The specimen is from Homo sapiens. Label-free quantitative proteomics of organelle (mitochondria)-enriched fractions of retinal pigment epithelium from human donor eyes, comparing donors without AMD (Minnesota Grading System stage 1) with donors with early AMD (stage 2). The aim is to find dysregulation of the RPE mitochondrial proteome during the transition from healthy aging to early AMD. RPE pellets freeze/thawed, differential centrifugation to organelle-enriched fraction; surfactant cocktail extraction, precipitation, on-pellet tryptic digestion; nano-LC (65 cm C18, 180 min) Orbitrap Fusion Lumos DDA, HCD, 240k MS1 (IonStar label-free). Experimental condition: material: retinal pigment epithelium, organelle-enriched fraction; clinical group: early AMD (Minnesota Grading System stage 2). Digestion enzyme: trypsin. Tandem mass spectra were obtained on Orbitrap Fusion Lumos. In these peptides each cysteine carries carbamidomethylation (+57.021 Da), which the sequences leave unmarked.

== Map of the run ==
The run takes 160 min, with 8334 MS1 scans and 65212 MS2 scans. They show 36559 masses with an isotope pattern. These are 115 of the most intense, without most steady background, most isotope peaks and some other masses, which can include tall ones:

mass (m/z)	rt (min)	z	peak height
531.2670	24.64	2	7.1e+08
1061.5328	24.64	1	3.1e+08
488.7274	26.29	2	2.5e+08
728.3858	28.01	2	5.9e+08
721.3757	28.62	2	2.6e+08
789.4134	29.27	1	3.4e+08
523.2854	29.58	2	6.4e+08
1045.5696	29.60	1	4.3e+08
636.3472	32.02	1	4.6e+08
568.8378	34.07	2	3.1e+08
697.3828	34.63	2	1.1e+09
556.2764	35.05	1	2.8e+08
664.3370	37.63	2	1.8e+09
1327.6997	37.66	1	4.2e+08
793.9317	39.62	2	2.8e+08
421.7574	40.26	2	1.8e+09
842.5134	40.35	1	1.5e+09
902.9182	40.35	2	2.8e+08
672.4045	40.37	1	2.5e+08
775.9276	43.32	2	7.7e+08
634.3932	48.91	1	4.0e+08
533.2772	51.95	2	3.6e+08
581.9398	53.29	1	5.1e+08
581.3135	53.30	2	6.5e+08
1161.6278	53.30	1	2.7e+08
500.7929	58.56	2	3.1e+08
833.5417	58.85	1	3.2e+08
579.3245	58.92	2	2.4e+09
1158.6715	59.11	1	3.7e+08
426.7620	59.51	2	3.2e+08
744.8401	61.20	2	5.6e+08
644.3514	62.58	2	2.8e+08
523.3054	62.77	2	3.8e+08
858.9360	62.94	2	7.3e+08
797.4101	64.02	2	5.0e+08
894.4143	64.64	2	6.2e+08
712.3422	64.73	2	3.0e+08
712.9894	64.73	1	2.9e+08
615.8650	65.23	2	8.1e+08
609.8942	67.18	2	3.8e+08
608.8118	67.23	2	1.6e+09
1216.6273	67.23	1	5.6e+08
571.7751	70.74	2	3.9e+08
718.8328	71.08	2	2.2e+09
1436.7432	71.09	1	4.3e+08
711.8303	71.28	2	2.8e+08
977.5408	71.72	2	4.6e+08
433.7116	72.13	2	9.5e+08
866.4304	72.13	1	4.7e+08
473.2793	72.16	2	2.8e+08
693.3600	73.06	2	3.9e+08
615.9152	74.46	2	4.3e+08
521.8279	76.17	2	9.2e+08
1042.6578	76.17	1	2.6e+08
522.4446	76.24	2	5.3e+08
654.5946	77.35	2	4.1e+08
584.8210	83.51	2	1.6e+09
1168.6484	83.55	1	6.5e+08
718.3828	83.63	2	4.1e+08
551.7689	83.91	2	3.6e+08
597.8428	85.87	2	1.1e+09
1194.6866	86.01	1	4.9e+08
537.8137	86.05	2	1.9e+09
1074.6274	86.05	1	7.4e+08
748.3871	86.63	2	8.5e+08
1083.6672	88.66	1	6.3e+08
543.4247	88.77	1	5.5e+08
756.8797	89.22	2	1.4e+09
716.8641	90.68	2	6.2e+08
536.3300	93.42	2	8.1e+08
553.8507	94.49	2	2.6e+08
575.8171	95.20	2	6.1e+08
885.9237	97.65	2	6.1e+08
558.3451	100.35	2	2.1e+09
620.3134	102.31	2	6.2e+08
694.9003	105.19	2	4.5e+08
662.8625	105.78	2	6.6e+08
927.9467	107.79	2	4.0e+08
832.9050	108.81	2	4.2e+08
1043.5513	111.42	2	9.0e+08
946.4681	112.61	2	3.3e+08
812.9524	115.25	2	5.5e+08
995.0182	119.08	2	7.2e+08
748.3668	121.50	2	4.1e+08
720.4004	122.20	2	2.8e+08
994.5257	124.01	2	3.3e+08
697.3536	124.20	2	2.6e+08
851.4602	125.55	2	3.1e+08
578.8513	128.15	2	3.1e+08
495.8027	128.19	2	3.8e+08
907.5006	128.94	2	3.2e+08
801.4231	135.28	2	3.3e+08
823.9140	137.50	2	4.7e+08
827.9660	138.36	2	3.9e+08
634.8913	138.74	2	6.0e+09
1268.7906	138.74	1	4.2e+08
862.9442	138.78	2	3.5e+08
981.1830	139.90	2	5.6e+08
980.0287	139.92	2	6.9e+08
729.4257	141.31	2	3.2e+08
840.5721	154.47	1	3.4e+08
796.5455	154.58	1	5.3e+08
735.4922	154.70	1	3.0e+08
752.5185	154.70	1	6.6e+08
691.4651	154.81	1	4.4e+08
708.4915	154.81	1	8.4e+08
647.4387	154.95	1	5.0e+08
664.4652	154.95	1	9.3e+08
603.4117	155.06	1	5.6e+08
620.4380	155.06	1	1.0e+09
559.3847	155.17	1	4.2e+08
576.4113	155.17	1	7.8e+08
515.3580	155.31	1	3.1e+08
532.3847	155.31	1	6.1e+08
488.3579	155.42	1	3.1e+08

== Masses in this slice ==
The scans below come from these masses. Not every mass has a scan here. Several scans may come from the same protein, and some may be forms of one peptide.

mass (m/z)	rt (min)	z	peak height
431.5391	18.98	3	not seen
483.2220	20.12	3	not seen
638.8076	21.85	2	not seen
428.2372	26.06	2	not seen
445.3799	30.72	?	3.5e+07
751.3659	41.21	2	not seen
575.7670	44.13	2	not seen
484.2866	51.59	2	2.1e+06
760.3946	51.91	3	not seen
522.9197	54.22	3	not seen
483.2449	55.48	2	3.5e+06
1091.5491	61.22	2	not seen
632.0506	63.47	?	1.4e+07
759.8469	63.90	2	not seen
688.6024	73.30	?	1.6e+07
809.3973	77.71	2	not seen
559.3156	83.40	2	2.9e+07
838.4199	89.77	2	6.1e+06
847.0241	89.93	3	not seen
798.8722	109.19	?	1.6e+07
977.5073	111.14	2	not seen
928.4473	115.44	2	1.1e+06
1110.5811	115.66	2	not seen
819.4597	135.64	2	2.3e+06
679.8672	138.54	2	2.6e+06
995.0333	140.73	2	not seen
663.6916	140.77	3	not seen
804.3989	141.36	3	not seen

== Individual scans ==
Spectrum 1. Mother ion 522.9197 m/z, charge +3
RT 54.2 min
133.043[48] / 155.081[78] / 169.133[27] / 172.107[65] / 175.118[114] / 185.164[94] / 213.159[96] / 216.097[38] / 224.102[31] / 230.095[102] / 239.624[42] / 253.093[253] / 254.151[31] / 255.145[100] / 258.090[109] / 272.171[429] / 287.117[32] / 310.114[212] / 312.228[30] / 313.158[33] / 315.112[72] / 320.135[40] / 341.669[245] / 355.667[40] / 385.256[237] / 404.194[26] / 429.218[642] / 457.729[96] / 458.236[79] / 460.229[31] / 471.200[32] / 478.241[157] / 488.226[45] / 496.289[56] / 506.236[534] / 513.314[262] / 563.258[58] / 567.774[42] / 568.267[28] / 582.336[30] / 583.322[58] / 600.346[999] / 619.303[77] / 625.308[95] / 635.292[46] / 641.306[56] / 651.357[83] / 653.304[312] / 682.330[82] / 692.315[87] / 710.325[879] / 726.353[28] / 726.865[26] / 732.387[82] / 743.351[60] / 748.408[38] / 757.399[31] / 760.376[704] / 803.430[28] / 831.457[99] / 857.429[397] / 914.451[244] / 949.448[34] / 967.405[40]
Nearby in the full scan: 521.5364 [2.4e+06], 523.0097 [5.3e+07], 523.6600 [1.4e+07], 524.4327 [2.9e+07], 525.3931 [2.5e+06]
Call: DHGPVFGPCSQLPR
Certainty: 0.99
Source protein: Retinaldehyde-binding protein 1 (RLBP1, P12271)
Peak annotations:
- y5, 600.346
- b7, 710.325
- y6, 760.376
- y7 2+, 429.218
- b5, 506.236
- y2, 272.171
- y7, 857.429
- b6, 653.304
- y4, 513.314
- b2, 253.093
- y8, 914.451
- y3, 385.256
- b3, 310.114
- a5, 478.241
- y1, 175.118
- PC internal, 258.090
- PC-CO internal, 230.095
- y2-NH3, 255.145
- y8 2+, 457.729
- a6, 625.308
- b7-H2O, 692.315
- a7, 682.330
- GP internal, 155.081
- GPC internal, 315.112
- y6-NH3, 743.351
- y5-NH3, 583.322
- y4-NH3, 496.289
- imm C(cam), 133.043
- b6-H2O, 635.292
- b5-H2O, 488.226
- b9, 967.405
- b7 2+, 355.667
- SQ internal, 216.097
- GPV internal, 254.151
- y5-H2O, 582.336
- b8 2+, 404.194

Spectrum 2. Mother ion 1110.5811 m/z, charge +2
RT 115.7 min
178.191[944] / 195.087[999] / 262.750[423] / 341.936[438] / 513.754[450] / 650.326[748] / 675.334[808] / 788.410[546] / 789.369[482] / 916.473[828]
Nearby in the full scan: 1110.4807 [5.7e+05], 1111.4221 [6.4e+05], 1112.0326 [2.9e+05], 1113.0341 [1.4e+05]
Call: GHLDNISNNLLIGAINIEN[+0.9840]GK
Certainty: 0.70
Close rivals: GHLDNISNNLLIGAIN[+0.9840]IENGK, 0.15
Source protein: Aconitate hydratase, mitochondrial (ACO2, Q99798)
Peak annotations (best match):
- b2, 195.087
- y9, 916.473
- y6, 675.334
- b6, 650.326
- y7, 788.410

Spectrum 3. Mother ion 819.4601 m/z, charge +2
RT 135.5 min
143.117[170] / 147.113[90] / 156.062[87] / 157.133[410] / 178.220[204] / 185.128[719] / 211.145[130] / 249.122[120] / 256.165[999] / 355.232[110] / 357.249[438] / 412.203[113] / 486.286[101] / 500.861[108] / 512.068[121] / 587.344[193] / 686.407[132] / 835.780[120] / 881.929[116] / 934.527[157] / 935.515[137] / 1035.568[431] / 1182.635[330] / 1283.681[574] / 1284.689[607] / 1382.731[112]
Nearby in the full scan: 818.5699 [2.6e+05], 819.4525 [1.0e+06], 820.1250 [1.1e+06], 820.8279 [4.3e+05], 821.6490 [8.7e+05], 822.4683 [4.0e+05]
Call: ALAVTFTTFVTEPLK
Certainty: 0.99
Source protein: Chloride channel CLIC-like protein 1 (CLCC1, Q96S66)
Peak annotations:
- b3, 256.165
- b2, 185.128
- y11 13C, 1284.689
- y11, 1283.681
- y3, 357.249
- y9, 1035.568
- a2, 157.133
- y10, 1182.635
- y5, 587.344
- y8, 934.527
- y6, 686.407
- PL internal, 211.145
- TF internal, 249.122
- b4, 355.232
- y4, 486.286
- y1, 147.113

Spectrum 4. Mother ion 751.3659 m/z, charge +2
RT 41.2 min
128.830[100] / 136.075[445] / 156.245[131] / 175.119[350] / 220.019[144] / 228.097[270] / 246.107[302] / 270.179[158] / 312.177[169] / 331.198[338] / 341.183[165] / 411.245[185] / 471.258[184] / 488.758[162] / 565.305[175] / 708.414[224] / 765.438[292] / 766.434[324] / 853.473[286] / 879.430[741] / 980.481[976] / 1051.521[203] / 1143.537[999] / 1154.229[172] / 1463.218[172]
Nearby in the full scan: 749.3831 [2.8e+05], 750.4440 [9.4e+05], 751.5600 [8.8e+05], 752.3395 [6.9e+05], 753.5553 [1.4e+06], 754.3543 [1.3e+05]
Call: TSGLYTGQEYVQR
Certainty: 0.99
Source protein: V-type proton ATPase 116 kDa subunit a 2 (ATP6V0A2, Q9Y487)
Peak annotations:
- y9, 1143.537
- y8, 980.481
- y7, 879.430
- imm Y, 136.075
- y1, 175.119
- b3, 246.107
- b3-H2O, 228.097
- y4, 565.305
- b4-H2O, 341.183

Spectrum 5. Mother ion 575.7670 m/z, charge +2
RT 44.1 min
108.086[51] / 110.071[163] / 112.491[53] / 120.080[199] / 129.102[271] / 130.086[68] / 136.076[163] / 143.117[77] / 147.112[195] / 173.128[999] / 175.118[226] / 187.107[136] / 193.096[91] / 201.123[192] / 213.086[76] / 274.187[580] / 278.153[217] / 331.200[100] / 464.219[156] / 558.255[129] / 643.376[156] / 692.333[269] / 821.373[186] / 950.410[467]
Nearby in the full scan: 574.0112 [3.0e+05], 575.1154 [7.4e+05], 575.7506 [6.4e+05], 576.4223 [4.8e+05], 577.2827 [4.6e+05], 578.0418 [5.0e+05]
Call: SIEEVEADMK
Certainty: 0.99
Source protein: Coiled-coil domain-containing protein 22 (CCDC22, O60826)
Peak annotations:
- a2, 173.128
- y8, 950.410
- y1-H2O, 129.102
- y6, 692.333
- y2, 278.153
- y1, 147.112
- b2, 201.123
- y7, 821.373
- y4, 464.219
- y1-NH3, 130.086

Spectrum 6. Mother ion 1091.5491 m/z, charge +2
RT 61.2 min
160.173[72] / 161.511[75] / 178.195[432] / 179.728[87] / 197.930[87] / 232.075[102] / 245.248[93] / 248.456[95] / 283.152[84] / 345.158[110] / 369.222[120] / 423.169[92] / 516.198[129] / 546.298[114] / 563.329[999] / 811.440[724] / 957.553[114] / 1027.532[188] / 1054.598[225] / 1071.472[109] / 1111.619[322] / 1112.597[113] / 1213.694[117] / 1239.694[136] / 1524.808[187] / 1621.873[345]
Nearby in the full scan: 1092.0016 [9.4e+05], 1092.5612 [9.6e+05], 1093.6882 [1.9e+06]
Call: CALESPPTSQGPPPTVPPPPR
Certainty: 0.99
Source protein: Three-prime repair exonuclease 1 (TREX1, Q9NSU2)
Peak annotations:
- y5, 563.329
- y16 2+, 811.440
- y16, 1621.873
- y11, 1111.619
- y10, 1054.598
- y15, 1524.808
- y12, 1239.694
- y3, 369.222
- y5-NH3, 546.298
- y9, 957.553
- b3, 345.158
- b10, 1071.472
- b2, 232.075

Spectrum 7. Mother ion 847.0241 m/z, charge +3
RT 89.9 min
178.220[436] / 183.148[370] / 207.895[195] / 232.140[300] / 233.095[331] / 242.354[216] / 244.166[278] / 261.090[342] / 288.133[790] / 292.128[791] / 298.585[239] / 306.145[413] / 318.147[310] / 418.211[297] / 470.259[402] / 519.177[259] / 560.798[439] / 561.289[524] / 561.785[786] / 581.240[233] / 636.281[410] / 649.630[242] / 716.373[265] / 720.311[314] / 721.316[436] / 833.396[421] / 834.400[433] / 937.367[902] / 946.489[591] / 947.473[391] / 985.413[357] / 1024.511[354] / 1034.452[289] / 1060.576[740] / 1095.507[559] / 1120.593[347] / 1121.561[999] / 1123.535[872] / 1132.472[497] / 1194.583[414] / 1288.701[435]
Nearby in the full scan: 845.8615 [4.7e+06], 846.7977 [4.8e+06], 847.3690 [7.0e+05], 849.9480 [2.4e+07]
Call: unknown

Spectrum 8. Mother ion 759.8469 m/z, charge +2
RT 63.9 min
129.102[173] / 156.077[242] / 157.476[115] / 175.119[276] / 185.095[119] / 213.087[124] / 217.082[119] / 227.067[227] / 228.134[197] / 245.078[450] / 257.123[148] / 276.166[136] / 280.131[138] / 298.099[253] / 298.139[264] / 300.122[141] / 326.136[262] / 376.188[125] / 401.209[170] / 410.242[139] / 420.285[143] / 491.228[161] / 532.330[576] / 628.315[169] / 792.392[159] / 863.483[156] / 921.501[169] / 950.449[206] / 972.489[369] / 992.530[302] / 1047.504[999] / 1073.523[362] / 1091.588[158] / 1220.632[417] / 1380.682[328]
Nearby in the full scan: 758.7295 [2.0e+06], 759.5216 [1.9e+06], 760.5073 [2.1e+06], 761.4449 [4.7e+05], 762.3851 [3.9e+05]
Call: EDVQPGTGMLAYTH
Certainty: 0.90
Source protein: Dol-P-Man:Man(7)GlcNAc(2)-PP-Dol alpha-1,6-mannosyltransferase (ALG12, Q9BV10)
Peak annotations:
- y10, 1047.504
- b2, 245.078
- b3-H2O, 326.136
- y1, 156.077
- b2-H2O, 227.067
- y9, 950.449
- y4, 491.228
- y2, 257.123
- a2, 217.082

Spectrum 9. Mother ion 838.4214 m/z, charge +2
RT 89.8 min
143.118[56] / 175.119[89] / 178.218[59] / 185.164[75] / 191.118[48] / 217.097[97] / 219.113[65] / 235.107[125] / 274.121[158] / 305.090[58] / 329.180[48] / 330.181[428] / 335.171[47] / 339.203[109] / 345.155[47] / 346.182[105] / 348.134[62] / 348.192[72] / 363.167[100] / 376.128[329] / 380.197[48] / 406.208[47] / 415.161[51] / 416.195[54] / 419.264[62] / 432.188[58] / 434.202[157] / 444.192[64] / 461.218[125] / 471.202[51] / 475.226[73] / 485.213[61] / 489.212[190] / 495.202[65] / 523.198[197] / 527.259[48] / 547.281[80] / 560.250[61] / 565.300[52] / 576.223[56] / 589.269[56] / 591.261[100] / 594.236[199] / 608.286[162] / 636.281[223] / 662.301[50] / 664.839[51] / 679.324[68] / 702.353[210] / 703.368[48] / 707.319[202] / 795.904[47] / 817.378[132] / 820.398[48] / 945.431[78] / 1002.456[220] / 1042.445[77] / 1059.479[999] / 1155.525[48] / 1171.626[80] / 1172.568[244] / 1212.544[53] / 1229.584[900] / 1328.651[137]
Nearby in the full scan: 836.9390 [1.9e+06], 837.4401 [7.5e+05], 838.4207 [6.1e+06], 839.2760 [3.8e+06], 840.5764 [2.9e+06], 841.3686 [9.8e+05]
Call: FSLVGIGGQDLNEGNR
Certainty: 0.99
Source protein: Plastin-2 (LCP1, P13796)
Peak annotations:
- y10, 1059.479
- y12, 1229.584
- b3-H2O, 330.181
- y11, 1172.568
- y9, 1002.456
- y6, 702.353
- y13, 1328.651
- y7, 817.378
- b2, 235.107
- y3, 346.182
- b2-H2O, 217.097
- y1, 175.119
- y8, 945.431
- y10-NH3, 1042.445
- y4, 475.226
- b3, 348.192
- y5, 589.269
- y12-NH3, 1212.544
- y11-NH3, 1155.525

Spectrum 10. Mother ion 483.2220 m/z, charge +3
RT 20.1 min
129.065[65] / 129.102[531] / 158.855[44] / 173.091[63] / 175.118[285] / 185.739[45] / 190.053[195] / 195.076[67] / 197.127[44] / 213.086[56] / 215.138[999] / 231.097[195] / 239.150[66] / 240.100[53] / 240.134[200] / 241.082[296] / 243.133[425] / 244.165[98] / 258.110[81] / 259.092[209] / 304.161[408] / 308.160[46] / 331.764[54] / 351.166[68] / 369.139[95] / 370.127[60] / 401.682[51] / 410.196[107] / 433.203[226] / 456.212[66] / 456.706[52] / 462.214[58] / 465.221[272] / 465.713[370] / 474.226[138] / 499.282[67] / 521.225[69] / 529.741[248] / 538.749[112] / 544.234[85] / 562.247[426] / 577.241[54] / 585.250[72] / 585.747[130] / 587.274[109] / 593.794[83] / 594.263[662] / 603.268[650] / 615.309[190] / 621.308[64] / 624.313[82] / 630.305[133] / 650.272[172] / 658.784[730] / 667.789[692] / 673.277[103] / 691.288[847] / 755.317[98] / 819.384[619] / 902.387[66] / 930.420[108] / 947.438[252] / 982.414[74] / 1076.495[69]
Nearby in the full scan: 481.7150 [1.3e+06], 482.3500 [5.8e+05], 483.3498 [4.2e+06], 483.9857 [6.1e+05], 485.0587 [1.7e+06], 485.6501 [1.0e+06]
Call: LEEEQKEEEER
Certainty: 0.99
Source protein: DDRGK domain-containing protein 1 (DDRGK1, Q96HY6)
Peak annotations:
- a2, 215.138
- y5, 691.288
- y10-H2O 2+, 658.784
- y10 2+, 667.789
- y9-H2O 2+, 594.263
- y9 2+, 603.268
- y6, 819.384
- y4, 562.247
- b2, 243.133
- y2, 304.161
- y7-NH3 2+, 465.713
- EE-H2O internal, 241.082
- y1, 175.118
- y7-H2O 2+, 465.221
- y7, 947.438
- y8-H2O 2+, 529.741
- y3, 433.203
- EE internal, 259.092
- EE-CO internal, 231.097
- y7 2+, 474.226
- y8 2+, 538.749
- y7-NH3, 930.420
- y6 2+, 410.196
- y5-H2O, 673.277
- y4-H2O, 544.234
- EQ internal, 258.110
- y8, 1076.495
- EQ-H2O internal, 240.100
- y6-NH3 2+, 401.682

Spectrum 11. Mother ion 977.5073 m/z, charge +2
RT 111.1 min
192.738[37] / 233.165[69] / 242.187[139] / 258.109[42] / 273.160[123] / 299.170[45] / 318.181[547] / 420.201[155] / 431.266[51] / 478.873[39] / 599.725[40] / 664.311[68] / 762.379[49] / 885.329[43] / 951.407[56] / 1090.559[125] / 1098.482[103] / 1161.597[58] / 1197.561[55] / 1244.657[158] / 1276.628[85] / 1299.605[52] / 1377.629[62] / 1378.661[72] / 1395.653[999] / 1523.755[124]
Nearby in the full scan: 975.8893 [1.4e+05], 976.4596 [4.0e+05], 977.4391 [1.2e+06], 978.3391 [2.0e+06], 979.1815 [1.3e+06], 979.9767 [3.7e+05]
Call: GLFIKPTVFSEVTDNMR
Certainty: 0.90
Source protein: Retinaldehyde dehydrogenase 3 (ALDH1A3, P47895)
Peak annotations:
- y12, 1395.653
- b3, 318.181
- y3, 420.201
- IK internal, 242.187
- y13, 1523.755
- y9, 1098.482
- y12-H2O, 1377.629
- y8, 951.407
- y10, 1197.561
- b4, 431.266
- y13 2+, 762.379

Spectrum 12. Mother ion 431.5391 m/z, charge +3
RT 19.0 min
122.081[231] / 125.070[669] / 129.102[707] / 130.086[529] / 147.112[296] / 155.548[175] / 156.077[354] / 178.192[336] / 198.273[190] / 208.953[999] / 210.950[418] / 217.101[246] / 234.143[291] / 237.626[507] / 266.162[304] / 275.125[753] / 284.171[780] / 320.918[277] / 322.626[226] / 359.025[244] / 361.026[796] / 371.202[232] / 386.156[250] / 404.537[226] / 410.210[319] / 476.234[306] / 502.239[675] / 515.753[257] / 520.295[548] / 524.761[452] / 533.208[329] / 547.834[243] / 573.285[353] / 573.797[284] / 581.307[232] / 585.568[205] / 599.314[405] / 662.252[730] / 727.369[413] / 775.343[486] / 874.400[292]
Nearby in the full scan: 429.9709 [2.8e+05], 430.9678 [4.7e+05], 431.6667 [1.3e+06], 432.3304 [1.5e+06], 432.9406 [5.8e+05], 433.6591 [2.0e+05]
Call: M[+15.9949]PPSHQLDHSK
Certainty: 0.99
Source protein: Rho GTPase-activating protein 1 (ARHGAP1, Q07960)
Peak annotations:
- y1-H2O, 129.102
- b5-CH4SO, 502.239
- y1-NH3, 130.086
- y9 2+, 524.761
- y6, 727.369
- y5, 599.314
- y10 2+, 573.285
- y8 2+, 476.234
- y1, 147.112
- y2, 234.143
- y9-H2O 2+, 515.753
- a2, 217.101
- y3, 371.202
- y5-H2O, 581.307

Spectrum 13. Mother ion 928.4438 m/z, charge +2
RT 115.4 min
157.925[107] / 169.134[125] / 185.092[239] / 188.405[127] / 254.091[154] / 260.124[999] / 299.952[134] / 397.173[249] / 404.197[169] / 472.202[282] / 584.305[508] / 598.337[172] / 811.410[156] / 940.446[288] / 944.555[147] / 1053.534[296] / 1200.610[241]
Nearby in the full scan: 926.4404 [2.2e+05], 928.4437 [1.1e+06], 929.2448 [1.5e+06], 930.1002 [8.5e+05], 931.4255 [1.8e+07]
Call: FLLDHQGELFPSPDPSG
Certainty: 0.90
Source protein: Rho GTPase-activating protein 1 (ARHGAP1, Q07960)
Peak annotations:
- y3, 260.124
- b9, 1053.534
- b8, 940.446
- y5, 472.202
- PSPD internal, 397.173
- b10, 1200.610
- PS internal, 185.092
- b7, 811.410

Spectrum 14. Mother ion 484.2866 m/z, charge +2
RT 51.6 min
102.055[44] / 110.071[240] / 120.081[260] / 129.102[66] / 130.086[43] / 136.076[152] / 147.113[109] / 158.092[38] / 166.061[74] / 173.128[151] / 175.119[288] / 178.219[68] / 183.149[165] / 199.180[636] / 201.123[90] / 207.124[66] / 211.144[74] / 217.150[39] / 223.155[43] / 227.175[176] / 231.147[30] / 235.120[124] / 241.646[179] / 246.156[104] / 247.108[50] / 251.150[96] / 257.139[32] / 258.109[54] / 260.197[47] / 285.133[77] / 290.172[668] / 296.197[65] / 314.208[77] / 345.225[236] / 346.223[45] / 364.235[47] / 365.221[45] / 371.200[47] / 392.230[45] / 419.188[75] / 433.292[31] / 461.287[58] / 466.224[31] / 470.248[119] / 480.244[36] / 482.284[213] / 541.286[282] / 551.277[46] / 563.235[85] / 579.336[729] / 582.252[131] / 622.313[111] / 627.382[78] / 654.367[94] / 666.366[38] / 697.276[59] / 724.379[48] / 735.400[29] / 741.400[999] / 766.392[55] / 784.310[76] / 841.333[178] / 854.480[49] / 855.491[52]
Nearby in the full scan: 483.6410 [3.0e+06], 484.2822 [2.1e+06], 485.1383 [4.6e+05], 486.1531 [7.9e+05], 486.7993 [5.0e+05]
Call: LISLATGHR
Certainty: 0.99
Source protein: Annexin A6 (ANXA6, P08133)
Peak annotations:
- y7, 741.400
- a2, 199.180
- y1, 175.119
- y5, 541.286
- imm H, 110.071
- b2, 227.175
- y4, 470.248
- y6, 654.367
- b3, 314.208
- b3-H2O, 296.197
- y8 13C, 855.491
- y8, 854.480
- y7-NH3, 724.379
- y7 2+, 371.200
- y1-NH3, 158.092

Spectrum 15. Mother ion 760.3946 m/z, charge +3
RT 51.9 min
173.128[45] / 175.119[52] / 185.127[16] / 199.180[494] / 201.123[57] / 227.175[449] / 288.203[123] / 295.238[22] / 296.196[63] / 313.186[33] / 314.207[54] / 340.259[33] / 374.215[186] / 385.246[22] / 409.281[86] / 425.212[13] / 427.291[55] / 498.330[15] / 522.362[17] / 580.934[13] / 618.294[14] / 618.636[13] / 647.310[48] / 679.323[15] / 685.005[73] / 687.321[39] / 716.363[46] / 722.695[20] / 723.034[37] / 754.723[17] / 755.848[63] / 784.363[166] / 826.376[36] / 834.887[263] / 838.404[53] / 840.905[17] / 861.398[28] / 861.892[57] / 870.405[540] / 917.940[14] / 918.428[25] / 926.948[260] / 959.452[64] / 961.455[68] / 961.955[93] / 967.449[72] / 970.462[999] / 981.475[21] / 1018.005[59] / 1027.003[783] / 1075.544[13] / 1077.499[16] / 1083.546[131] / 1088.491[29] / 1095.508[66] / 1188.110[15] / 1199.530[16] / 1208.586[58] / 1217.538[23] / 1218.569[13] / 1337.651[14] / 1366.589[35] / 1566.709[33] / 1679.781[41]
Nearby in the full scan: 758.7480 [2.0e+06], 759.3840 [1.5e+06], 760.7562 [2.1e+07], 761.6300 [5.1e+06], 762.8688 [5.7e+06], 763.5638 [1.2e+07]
Against scan 14, this peptide measures about 1311.60 Da heavier. Recurring here: scan 14's b2 and y1. Shifted by that mass, divided by the ion's charge: that scan's y7 2+ to 1027.003 (y19 2+ here).
Call: ILISLATGHREEGGENLDQAR
Certainty: 0.99
Source protein: Annexin A6 (ANXA6, P08133)
Peak annotations:
- y18 2+, 970.462
- y19 2+, 1027.003
- y16 2+, 870.405
- a2, 199.180
- b2, 227.175
- y15 2+, 834.887
- y17 2+, 926.948
- y3, 374.215
- y14 2+, 784.363
- y20 2+, 1083.546
- y18-NH3 2+, 961.955
- b4-H2O, 409.281
- y19 3+, 685.005
- y18-H2O 2+, 961.455
- y9, 959.452
- LIS-H2O internal, 296.196
- y13 2+, 755.848
- y19-H2O 2+, 1018.005
- y16-NH3 2+, 861.892
- IS internal, 201.123
- b4, 427.291
- LIS internal, 314.207
- y1, 175.119
- y18 3+, 647.310
- y6, 716.363
- IS-CO internal, 173.128
- y12 2+, 687.321
- y20 3+ 13C, 723.034
- y15-NH3 2+, 826.376
- b3, 340.259
- y10, 1088.491
- y16-H2O 2+, 861.398
- y17-NH3 2+, 918.428
- y11, 1217.538
- ISLA internal, 385.246
- y20 3+, 722.695
- b5-H2O, 522.362
- p-NH3 3+, 754.723
- y11-H2O, 1199.530
- LA internal, 185.127
- y17-H2O 2+, 917.940

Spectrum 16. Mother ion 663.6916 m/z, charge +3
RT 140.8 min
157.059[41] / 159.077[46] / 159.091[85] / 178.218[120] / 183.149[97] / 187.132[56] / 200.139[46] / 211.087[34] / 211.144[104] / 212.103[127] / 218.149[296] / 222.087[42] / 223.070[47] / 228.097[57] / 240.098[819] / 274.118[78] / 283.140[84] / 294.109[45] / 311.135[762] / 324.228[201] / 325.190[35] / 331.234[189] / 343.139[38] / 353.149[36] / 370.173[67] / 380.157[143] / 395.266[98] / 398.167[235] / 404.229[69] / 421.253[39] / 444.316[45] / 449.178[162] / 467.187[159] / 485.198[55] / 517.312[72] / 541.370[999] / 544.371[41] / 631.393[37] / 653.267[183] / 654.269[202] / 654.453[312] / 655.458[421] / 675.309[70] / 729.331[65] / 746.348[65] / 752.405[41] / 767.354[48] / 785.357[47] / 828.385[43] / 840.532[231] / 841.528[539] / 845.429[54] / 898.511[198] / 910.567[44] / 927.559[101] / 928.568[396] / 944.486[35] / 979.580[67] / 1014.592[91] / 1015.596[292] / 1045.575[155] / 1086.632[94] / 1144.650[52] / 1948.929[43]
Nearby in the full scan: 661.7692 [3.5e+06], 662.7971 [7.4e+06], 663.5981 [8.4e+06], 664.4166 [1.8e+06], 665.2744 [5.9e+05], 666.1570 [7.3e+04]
Call: MTNTNLAVVFGPNLLWAK
Certainty: 0.90
Source protein: Rho GTPase-activating protein 1 (ARHGAP1, Q07960)
Peak annotations:
- y2, 218.149
- y8, 898.511
- y9, 1045.575
- imm W, 159.091
- y4, 517.312
- b6, 675.309
- y3, 404.229
- b7, 746.348
- y10, 1144.650
- y2-H2O, 200.139
- b8-NH3, 828.385
- y7 2+, 421.253
- b9, 944.486

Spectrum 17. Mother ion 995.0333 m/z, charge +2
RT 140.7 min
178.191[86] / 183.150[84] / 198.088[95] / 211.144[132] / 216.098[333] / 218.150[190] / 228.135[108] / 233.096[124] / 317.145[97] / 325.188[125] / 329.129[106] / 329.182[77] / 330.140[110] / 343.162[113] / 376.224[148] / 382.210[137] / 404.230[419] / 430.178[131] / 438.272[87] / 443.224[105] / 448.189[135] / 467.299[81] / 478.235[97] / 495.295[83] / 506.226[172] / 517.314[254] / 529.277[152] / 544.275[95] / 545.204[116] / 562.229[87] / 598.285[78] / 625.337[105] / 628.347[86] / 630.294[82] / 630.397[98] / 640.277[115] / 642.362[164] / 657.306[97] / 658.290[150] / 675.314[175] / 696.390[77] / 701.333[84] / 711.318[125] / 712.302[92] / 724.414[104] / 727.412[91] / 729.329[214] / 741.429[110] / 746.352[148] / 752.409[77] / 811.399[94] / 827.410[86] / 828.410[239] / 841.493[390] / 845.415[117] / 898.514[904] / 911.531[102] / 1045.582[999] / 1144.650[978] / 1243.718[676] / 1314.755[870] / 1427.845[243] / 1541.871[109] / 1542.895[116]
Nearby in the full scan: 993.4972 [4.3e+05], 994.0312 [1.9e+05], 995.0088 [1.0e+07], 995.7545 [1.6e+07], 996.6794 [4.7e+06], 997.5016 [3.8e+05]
Same neutral mass as scan 16, in a different charge state and at about the same time. Shared peaks include scan 16's b6, b7, y2, y3, y4, y8, y9 and y10.
Call: MTNTNLAVVFGPNLLWAK
Certainty: 0.99
Source protein: Rho GTPase-activating protein 1 (ARHGAP1, Q07960)
Peak annotations:
- y9, 1045.582
- y10, 1144.650
- y8, 898.514
- y12, 1314.755
- y11, 1243.718
- y3, 404.230
- y7, 841.493
- TN internal, 216.098
- y4, 517.314
- y13, 1427.845
- b7-NH3, 729.329
- y2, 218.150
- b6, 675.314
- b6-NH3, 658.290
- b7, 746.352
- GPNL internal, 382.210
- b4, 448.189
- b4-H2O, 430.178
- PNL internal, 325.188
- b2, 233.096
- b8, 845.415
- b5-NH3, 545.204
- NTN internal, 330.140
- y14, 1541.871
- NL internal, 228.135
- b3-H2O, 329.129
- NTNL internal, 443.224
- y5, 630.397
- TNT internal, 317.145
- b6-H2O, 657.306
- TN-H2O internal, 198.088
- y6-NH3, 727.412
- b5, 562.229
- PNLL internal, 438.272
- b8-H2O, 827.410
- TNL internal, 329.182

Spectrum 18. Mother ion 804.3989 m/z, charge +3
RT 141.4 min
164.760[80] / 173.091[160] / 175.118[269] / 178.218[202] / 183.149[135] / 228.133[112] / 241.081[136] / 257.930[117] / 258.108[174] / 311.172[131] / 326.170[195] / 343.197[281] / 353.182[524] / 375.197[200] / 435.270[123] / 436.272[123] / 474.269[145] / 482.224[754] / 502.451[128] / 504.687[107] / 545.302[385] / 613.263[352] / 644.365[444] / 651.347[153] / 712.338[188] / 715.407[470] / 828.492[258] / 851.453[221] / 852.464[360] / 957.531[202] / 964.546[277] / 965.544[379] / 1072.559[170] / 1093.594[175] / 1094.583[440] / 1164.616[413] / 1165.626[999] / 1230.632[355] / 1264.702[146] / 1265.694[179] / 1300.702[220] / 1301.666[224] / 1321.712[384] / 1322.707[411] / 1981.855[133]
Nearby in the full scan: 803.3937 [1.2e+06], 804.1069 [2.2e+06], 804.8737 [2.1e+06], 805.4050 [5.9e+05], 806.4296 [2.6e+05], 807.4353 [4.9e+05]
Call: [-18.0106]-ELQEMVQAQAASGEELAVAVAER
Certainty: 0.70
Source protein: Retinaldehyde-binding protein 1 (RLBP1, P12271), if the peptide is right
Peak annotations:
- b4, 482.224
- b3, 353.182
- y7, 715.407
- y6, 644.365
- y5, 545.302
- y12, 1230.632
- b5, 613.263
- y1, 175.118
- y8, 828.492
- y13, 1301.666
- y9, 957.531
- y3, 375.197
- b6, 712.338
- QE internal, 258.108
- y4, 474.269
- VQ internal, 228.133

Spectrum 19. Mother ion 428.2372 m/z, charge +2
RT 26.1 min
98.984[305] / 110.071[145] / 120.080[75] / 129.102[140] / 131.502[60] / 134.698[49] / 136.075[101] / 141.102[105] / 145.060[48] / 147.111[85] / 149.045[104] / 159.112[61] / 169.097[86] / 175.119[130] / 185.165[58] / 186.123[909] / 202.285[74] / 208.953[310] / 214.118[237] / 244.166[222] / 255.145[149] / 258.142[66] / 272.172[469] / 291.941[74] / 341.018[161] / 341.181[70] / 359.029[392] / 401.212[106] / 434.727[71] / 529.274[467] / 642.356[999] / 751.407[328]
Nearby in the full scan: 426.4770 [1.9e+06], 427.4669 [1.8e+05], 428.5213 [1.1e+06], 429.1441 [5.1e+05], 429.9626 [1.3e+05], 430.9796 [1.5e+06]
Call: NVIQEPR
Certainty: 0.90
Peak annotations:
- y5, 642.356
- a2, 186.123
- y2, 272.172
- y4, 529.274
- b2, 214.118
- y2-NH3, 255.145
- y1, 175.119
- y3, 401.212

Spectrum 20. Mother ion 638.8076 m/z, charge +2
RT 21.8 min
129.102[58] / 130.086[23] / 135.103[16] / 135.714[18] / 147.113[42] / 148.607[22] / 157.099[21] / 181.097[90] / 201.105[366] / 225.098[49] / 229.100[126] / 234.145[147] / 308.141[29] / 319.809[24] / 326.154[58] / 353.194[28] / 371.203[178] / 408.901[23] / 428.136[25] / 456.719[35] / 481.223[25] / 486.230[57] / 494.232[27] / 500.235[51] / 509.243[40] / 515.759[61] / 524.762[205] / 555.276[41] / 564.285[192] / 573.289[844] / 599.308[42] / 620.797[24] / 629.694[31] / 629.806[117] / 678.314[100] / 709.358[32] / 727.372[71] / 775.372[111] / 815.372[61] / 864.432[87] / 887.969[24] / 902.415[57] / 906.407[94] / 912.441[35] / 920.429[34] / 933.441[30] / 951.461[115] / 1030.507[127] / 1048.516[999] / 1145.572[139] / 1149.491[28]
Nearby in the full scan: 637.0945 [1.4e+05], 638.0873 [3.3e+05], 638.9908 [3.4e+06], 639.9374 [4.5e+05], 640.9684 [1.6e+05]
Compared with scan 12, this peptide measures about 15.99 Da lighter. Shared peaks include scan 12's y1, y2, y3, y5, y6, y9 2+ and y10 2+.
Call: MPPSHQLDHSK
Certainty: 0.99
Source protein: Rho GTPase-activating protein 1 (ARHGAP1, Q07960)
Peak annotations:
- y9, 1048.516
- y10 2+, 573.289
- a2, 201.105
- y9 2+, 524.762
- y10-H2O 2+, 564.285
- y3, 371.203
- y2, 234.145
- y10, 1145.572
- y9-H2O, 1030.507
- b2, 229.100
- p-H2O 2+, 629.806
- y8, 951.461
- b8, 906.407
- y7, 864.432
- y6, 727.372
- y9-H2O 2+, 515.759
- y1-H2O, 129.102
- b3, 326.154
- y4, 486.230
- SH internal, 225.098
- y5, 599.308
- y1, 147.113
- y6-H2O, 709.358
- b3-H2O, 308.141
- y3-H2O, 353.194
- HQLD internal, 494.232
- y1-NH3, 130.086

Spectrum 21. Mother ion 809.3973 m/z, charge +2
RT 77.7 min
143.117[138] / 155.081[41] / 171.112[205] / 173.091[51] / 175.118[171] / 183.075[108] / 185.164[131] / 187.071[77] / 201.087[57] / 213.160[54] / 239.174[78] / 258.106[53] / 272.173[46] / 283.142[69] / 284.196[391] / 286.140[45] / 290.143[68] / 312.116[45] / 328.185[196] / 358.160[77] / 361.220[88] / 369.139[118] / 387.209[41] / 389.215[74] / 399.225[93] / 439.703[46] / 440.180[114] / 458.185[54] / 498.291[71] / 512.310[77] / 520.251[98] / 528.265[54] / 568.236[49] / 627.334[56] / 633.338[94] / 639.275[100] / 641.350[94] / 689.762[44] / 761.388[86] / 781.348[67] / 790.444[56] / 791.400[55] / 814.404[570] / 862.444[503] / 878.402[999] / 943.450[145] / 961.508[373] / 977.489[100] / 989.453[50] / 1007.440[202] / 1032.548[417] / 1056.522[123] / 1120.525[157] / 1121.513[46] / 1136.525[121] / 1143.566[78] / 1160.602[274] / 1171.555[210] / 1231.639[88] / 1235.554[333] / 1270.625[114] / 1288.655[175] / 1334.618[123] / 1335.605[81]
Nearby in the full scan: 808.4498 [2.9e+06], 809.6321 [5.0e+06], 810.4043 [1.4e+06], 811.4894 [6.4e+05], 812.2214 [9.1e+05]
Call: EAEGAQAVTQLMVDR
Certainty: 0.99
Source protein: AP-3 complex subunit delta-1 (AP3D1, O14617)
Peak annotations:
- y7, 862.444
- y9, 1032.548
- y8, 961.508
- y10, 1160.602
- y12, 1288.655
- y1, 175.118
- b4-H2O, 369.139
- b5-H2O, 440.180
- y12-H2O, 1270.625
- b2-H2O, 183.075
- b7-H2O, 639.275
- y4, 520.251
- y5, 633.338
- y11, 1231.639
- y6, 761.388
- y10-NH3, 1143.566
- y3, 389.215
- y2, 290.143
- b2, 201.087
- b5, 458.185
- AEG internal, 258.106
- a2, 173.091
- b6-H2O, 568.236
- b3-H2O, 312.116

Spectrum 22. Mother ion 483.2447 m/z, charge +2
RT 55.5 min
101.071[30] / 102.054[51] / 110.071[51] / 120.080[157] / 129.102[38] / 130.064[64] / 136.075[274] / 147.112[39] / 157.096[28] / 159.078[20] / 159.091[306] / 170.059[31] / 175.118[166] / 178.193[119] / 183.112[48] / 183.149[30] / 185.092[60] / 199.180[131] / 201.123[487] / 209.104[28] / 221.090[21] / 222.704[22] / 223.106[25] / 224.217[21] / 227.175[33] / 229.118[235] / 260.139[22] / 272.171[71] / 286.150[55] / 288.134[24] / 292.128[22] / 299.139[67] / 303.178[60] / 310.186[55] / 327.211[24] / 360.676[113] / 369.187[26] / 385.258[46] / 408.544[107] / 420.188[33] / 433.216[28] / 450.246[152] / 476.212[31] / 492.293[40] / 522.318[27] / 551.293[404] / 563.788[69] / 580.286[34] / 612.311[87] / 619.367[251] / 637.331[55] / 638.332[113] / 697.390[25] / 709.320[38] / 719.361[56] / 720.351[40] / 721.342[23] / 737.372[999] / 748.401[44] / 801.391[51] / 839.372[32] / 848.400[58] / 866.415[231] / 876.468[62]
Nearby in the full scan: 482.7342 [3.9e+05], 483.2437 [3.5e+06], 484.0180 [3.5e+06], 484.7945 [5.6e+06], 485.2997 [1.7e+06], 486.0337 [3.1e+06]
Call: VEWTFQR
Certainty: 0.99
Source protein: Semaphorin-3B (SEMA3B, Q13214)
Peak annotations:
- y5, 737.372
- a2, 201.123
- y4, 551.293
- imm W, 159.091
- b2, 229.118
- y6, 866.415
- y1, 175.118
- imm F, 120.080
- y3, 450.246
- y5-NH3 2+, 360.676
- y2, 303.178
- y6-H2O, 848.400
- y5-H2O, 719.361
- y2-NH3, 286.150
- imm E, 102.054
- y5-NH3, 720.351
- imm Q, 101.071
- y3-NH3, 433.216
- y5 2+, 369.187
- WT internal, 288.134
- WT-CO internal, 260.139
Looks chimeric with: ILPSYQEPHLPR (3+), giving b2 227.175, y2 272.171, y3 385.258, y4 522.318, y5 619.367, y7 876.468

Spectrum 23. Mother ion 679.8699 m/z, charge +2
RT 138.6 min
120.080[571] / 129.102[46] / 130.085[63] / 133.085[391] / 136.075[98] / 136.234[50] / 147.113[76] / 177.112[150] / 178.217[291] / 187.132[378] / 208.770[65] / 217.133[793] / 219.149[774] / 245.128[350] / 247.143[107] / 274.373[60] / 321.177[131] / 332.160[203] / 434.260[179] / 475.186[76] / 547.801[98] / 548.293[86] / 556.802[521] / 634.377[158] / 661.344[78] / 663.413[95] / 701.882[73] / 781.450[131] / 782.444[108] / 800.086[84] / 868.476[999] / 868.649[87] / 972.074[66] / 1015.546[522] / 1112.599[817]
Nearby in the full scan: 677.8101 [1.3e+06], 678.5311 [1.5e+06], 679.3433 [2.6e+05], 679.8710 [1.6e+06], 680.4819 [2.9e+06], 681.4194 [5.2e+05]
Call: FVPFSFSLLSSK
Certainty: 0.99
Source protein: V-type proton ATPase 116 kDa subunit a 2 (ATP6V0A2, Q9Y487)
Peak annotations:
- y8, 868.476
- y10, 1112.599
- PF-CO internal, 217.133
- a2, 219.149
- imm F, 120.080
- y9, 1015.546
- y10 2+, 556.802
- PF internal, 245.128
- PFS internal, 332.160
- y4, 434.260
- y6, 634.377
- y7, 781.450
- y3, 321.177
- b2, 247.143
- y10-H2O 2+, 547.801
- y10-NH3 2+, 548.293
- y1, 147.113
- y1-NH3, 130.085
- y1-H2O, 129.102

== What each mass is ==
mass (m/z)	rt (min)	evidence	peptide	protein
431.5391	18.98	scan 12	M[+15.9949]PPSHQLDHSK	ARHGAP1
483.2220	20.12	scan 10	LEEEQKEEEER	DDRGK1
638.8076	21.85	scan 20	MPPSHQLDHSK	ARHGAP1
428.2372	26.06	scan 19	NVIQEPR	-
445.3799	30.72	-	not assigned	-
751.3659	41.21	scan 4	TSGLYTGQEYVQR	ATP6V0A2
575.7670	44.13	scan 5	SIEEVEADMK	CCDC22
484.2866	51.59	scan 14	LISLATGHR	ANXA6
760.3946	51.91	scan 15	ILISLATGHREEGGENLDQAR	ANXA6
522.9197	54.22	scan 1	DHGPVFGPCSQLPR	RLBP1
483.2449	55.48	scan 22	VEWTFQR	SEMA3B
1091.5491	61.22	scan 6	CALESPPTSQGPPPTVPPPPR	TREX1
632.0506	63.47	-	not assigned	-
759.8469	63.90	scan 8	EDVQPGTGMLAYTH	ALG12
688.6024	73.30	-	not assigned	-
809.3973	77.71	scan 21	EAEGAQAVTQLMVDR	AP3D1
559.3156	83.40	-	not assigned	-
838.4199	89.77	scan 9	FSLVGIGGQDLNEGNR	LCP1
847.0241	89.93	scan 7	not assigned	-
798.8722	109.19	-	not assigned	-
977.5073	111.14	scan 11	GLFIKPTVFSEVTDNMR	ALDH1A3
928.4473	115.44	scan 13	FLLDHQGELFPSPDPSG	ARHGAP1
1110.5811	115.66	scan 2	GHLDNISNNLLIGAINIEN[+0.9840]GK (site uncertain)	ACO2
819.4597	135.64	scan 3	ALAVTFTTFVTEPLK	CLCC1
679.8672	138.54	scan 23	FVPFSFSLLSSK	ATP6V0A2
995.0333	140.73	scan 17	MTNTNLAVVFGPNLLWAK	ARHGAP1
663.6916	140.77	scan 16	MTNTNLAVVFGPNLLWAK	ARHGAP1
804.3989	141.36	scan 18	[-18.0106]-ELQEMVQAQAASGEELAVAVAER (uncertain)	RLBP1, if the peptide is right

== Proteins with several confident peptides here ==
- Scans 4 and 23: 2 peptides of V-type proton ATPase 116 kDa subunit a 2 (ATP6V0A2, Q9Y487). These scans cover residues 638-650 and 837-848 of its 856 residues.
- Scans 12, 13, 16, 17 and 20: 3 peptides of Rho GTPase-activating protein 1 (ARHGAP1, Q07960). These scans cover residues 93-103, 387-404 and 422-438 of its 439 residues.
- Scans 14 and 15: 2 peptides of Annexin A6 (ANXA6, P08133). These scans cover residues 500-520 of its 673 residues.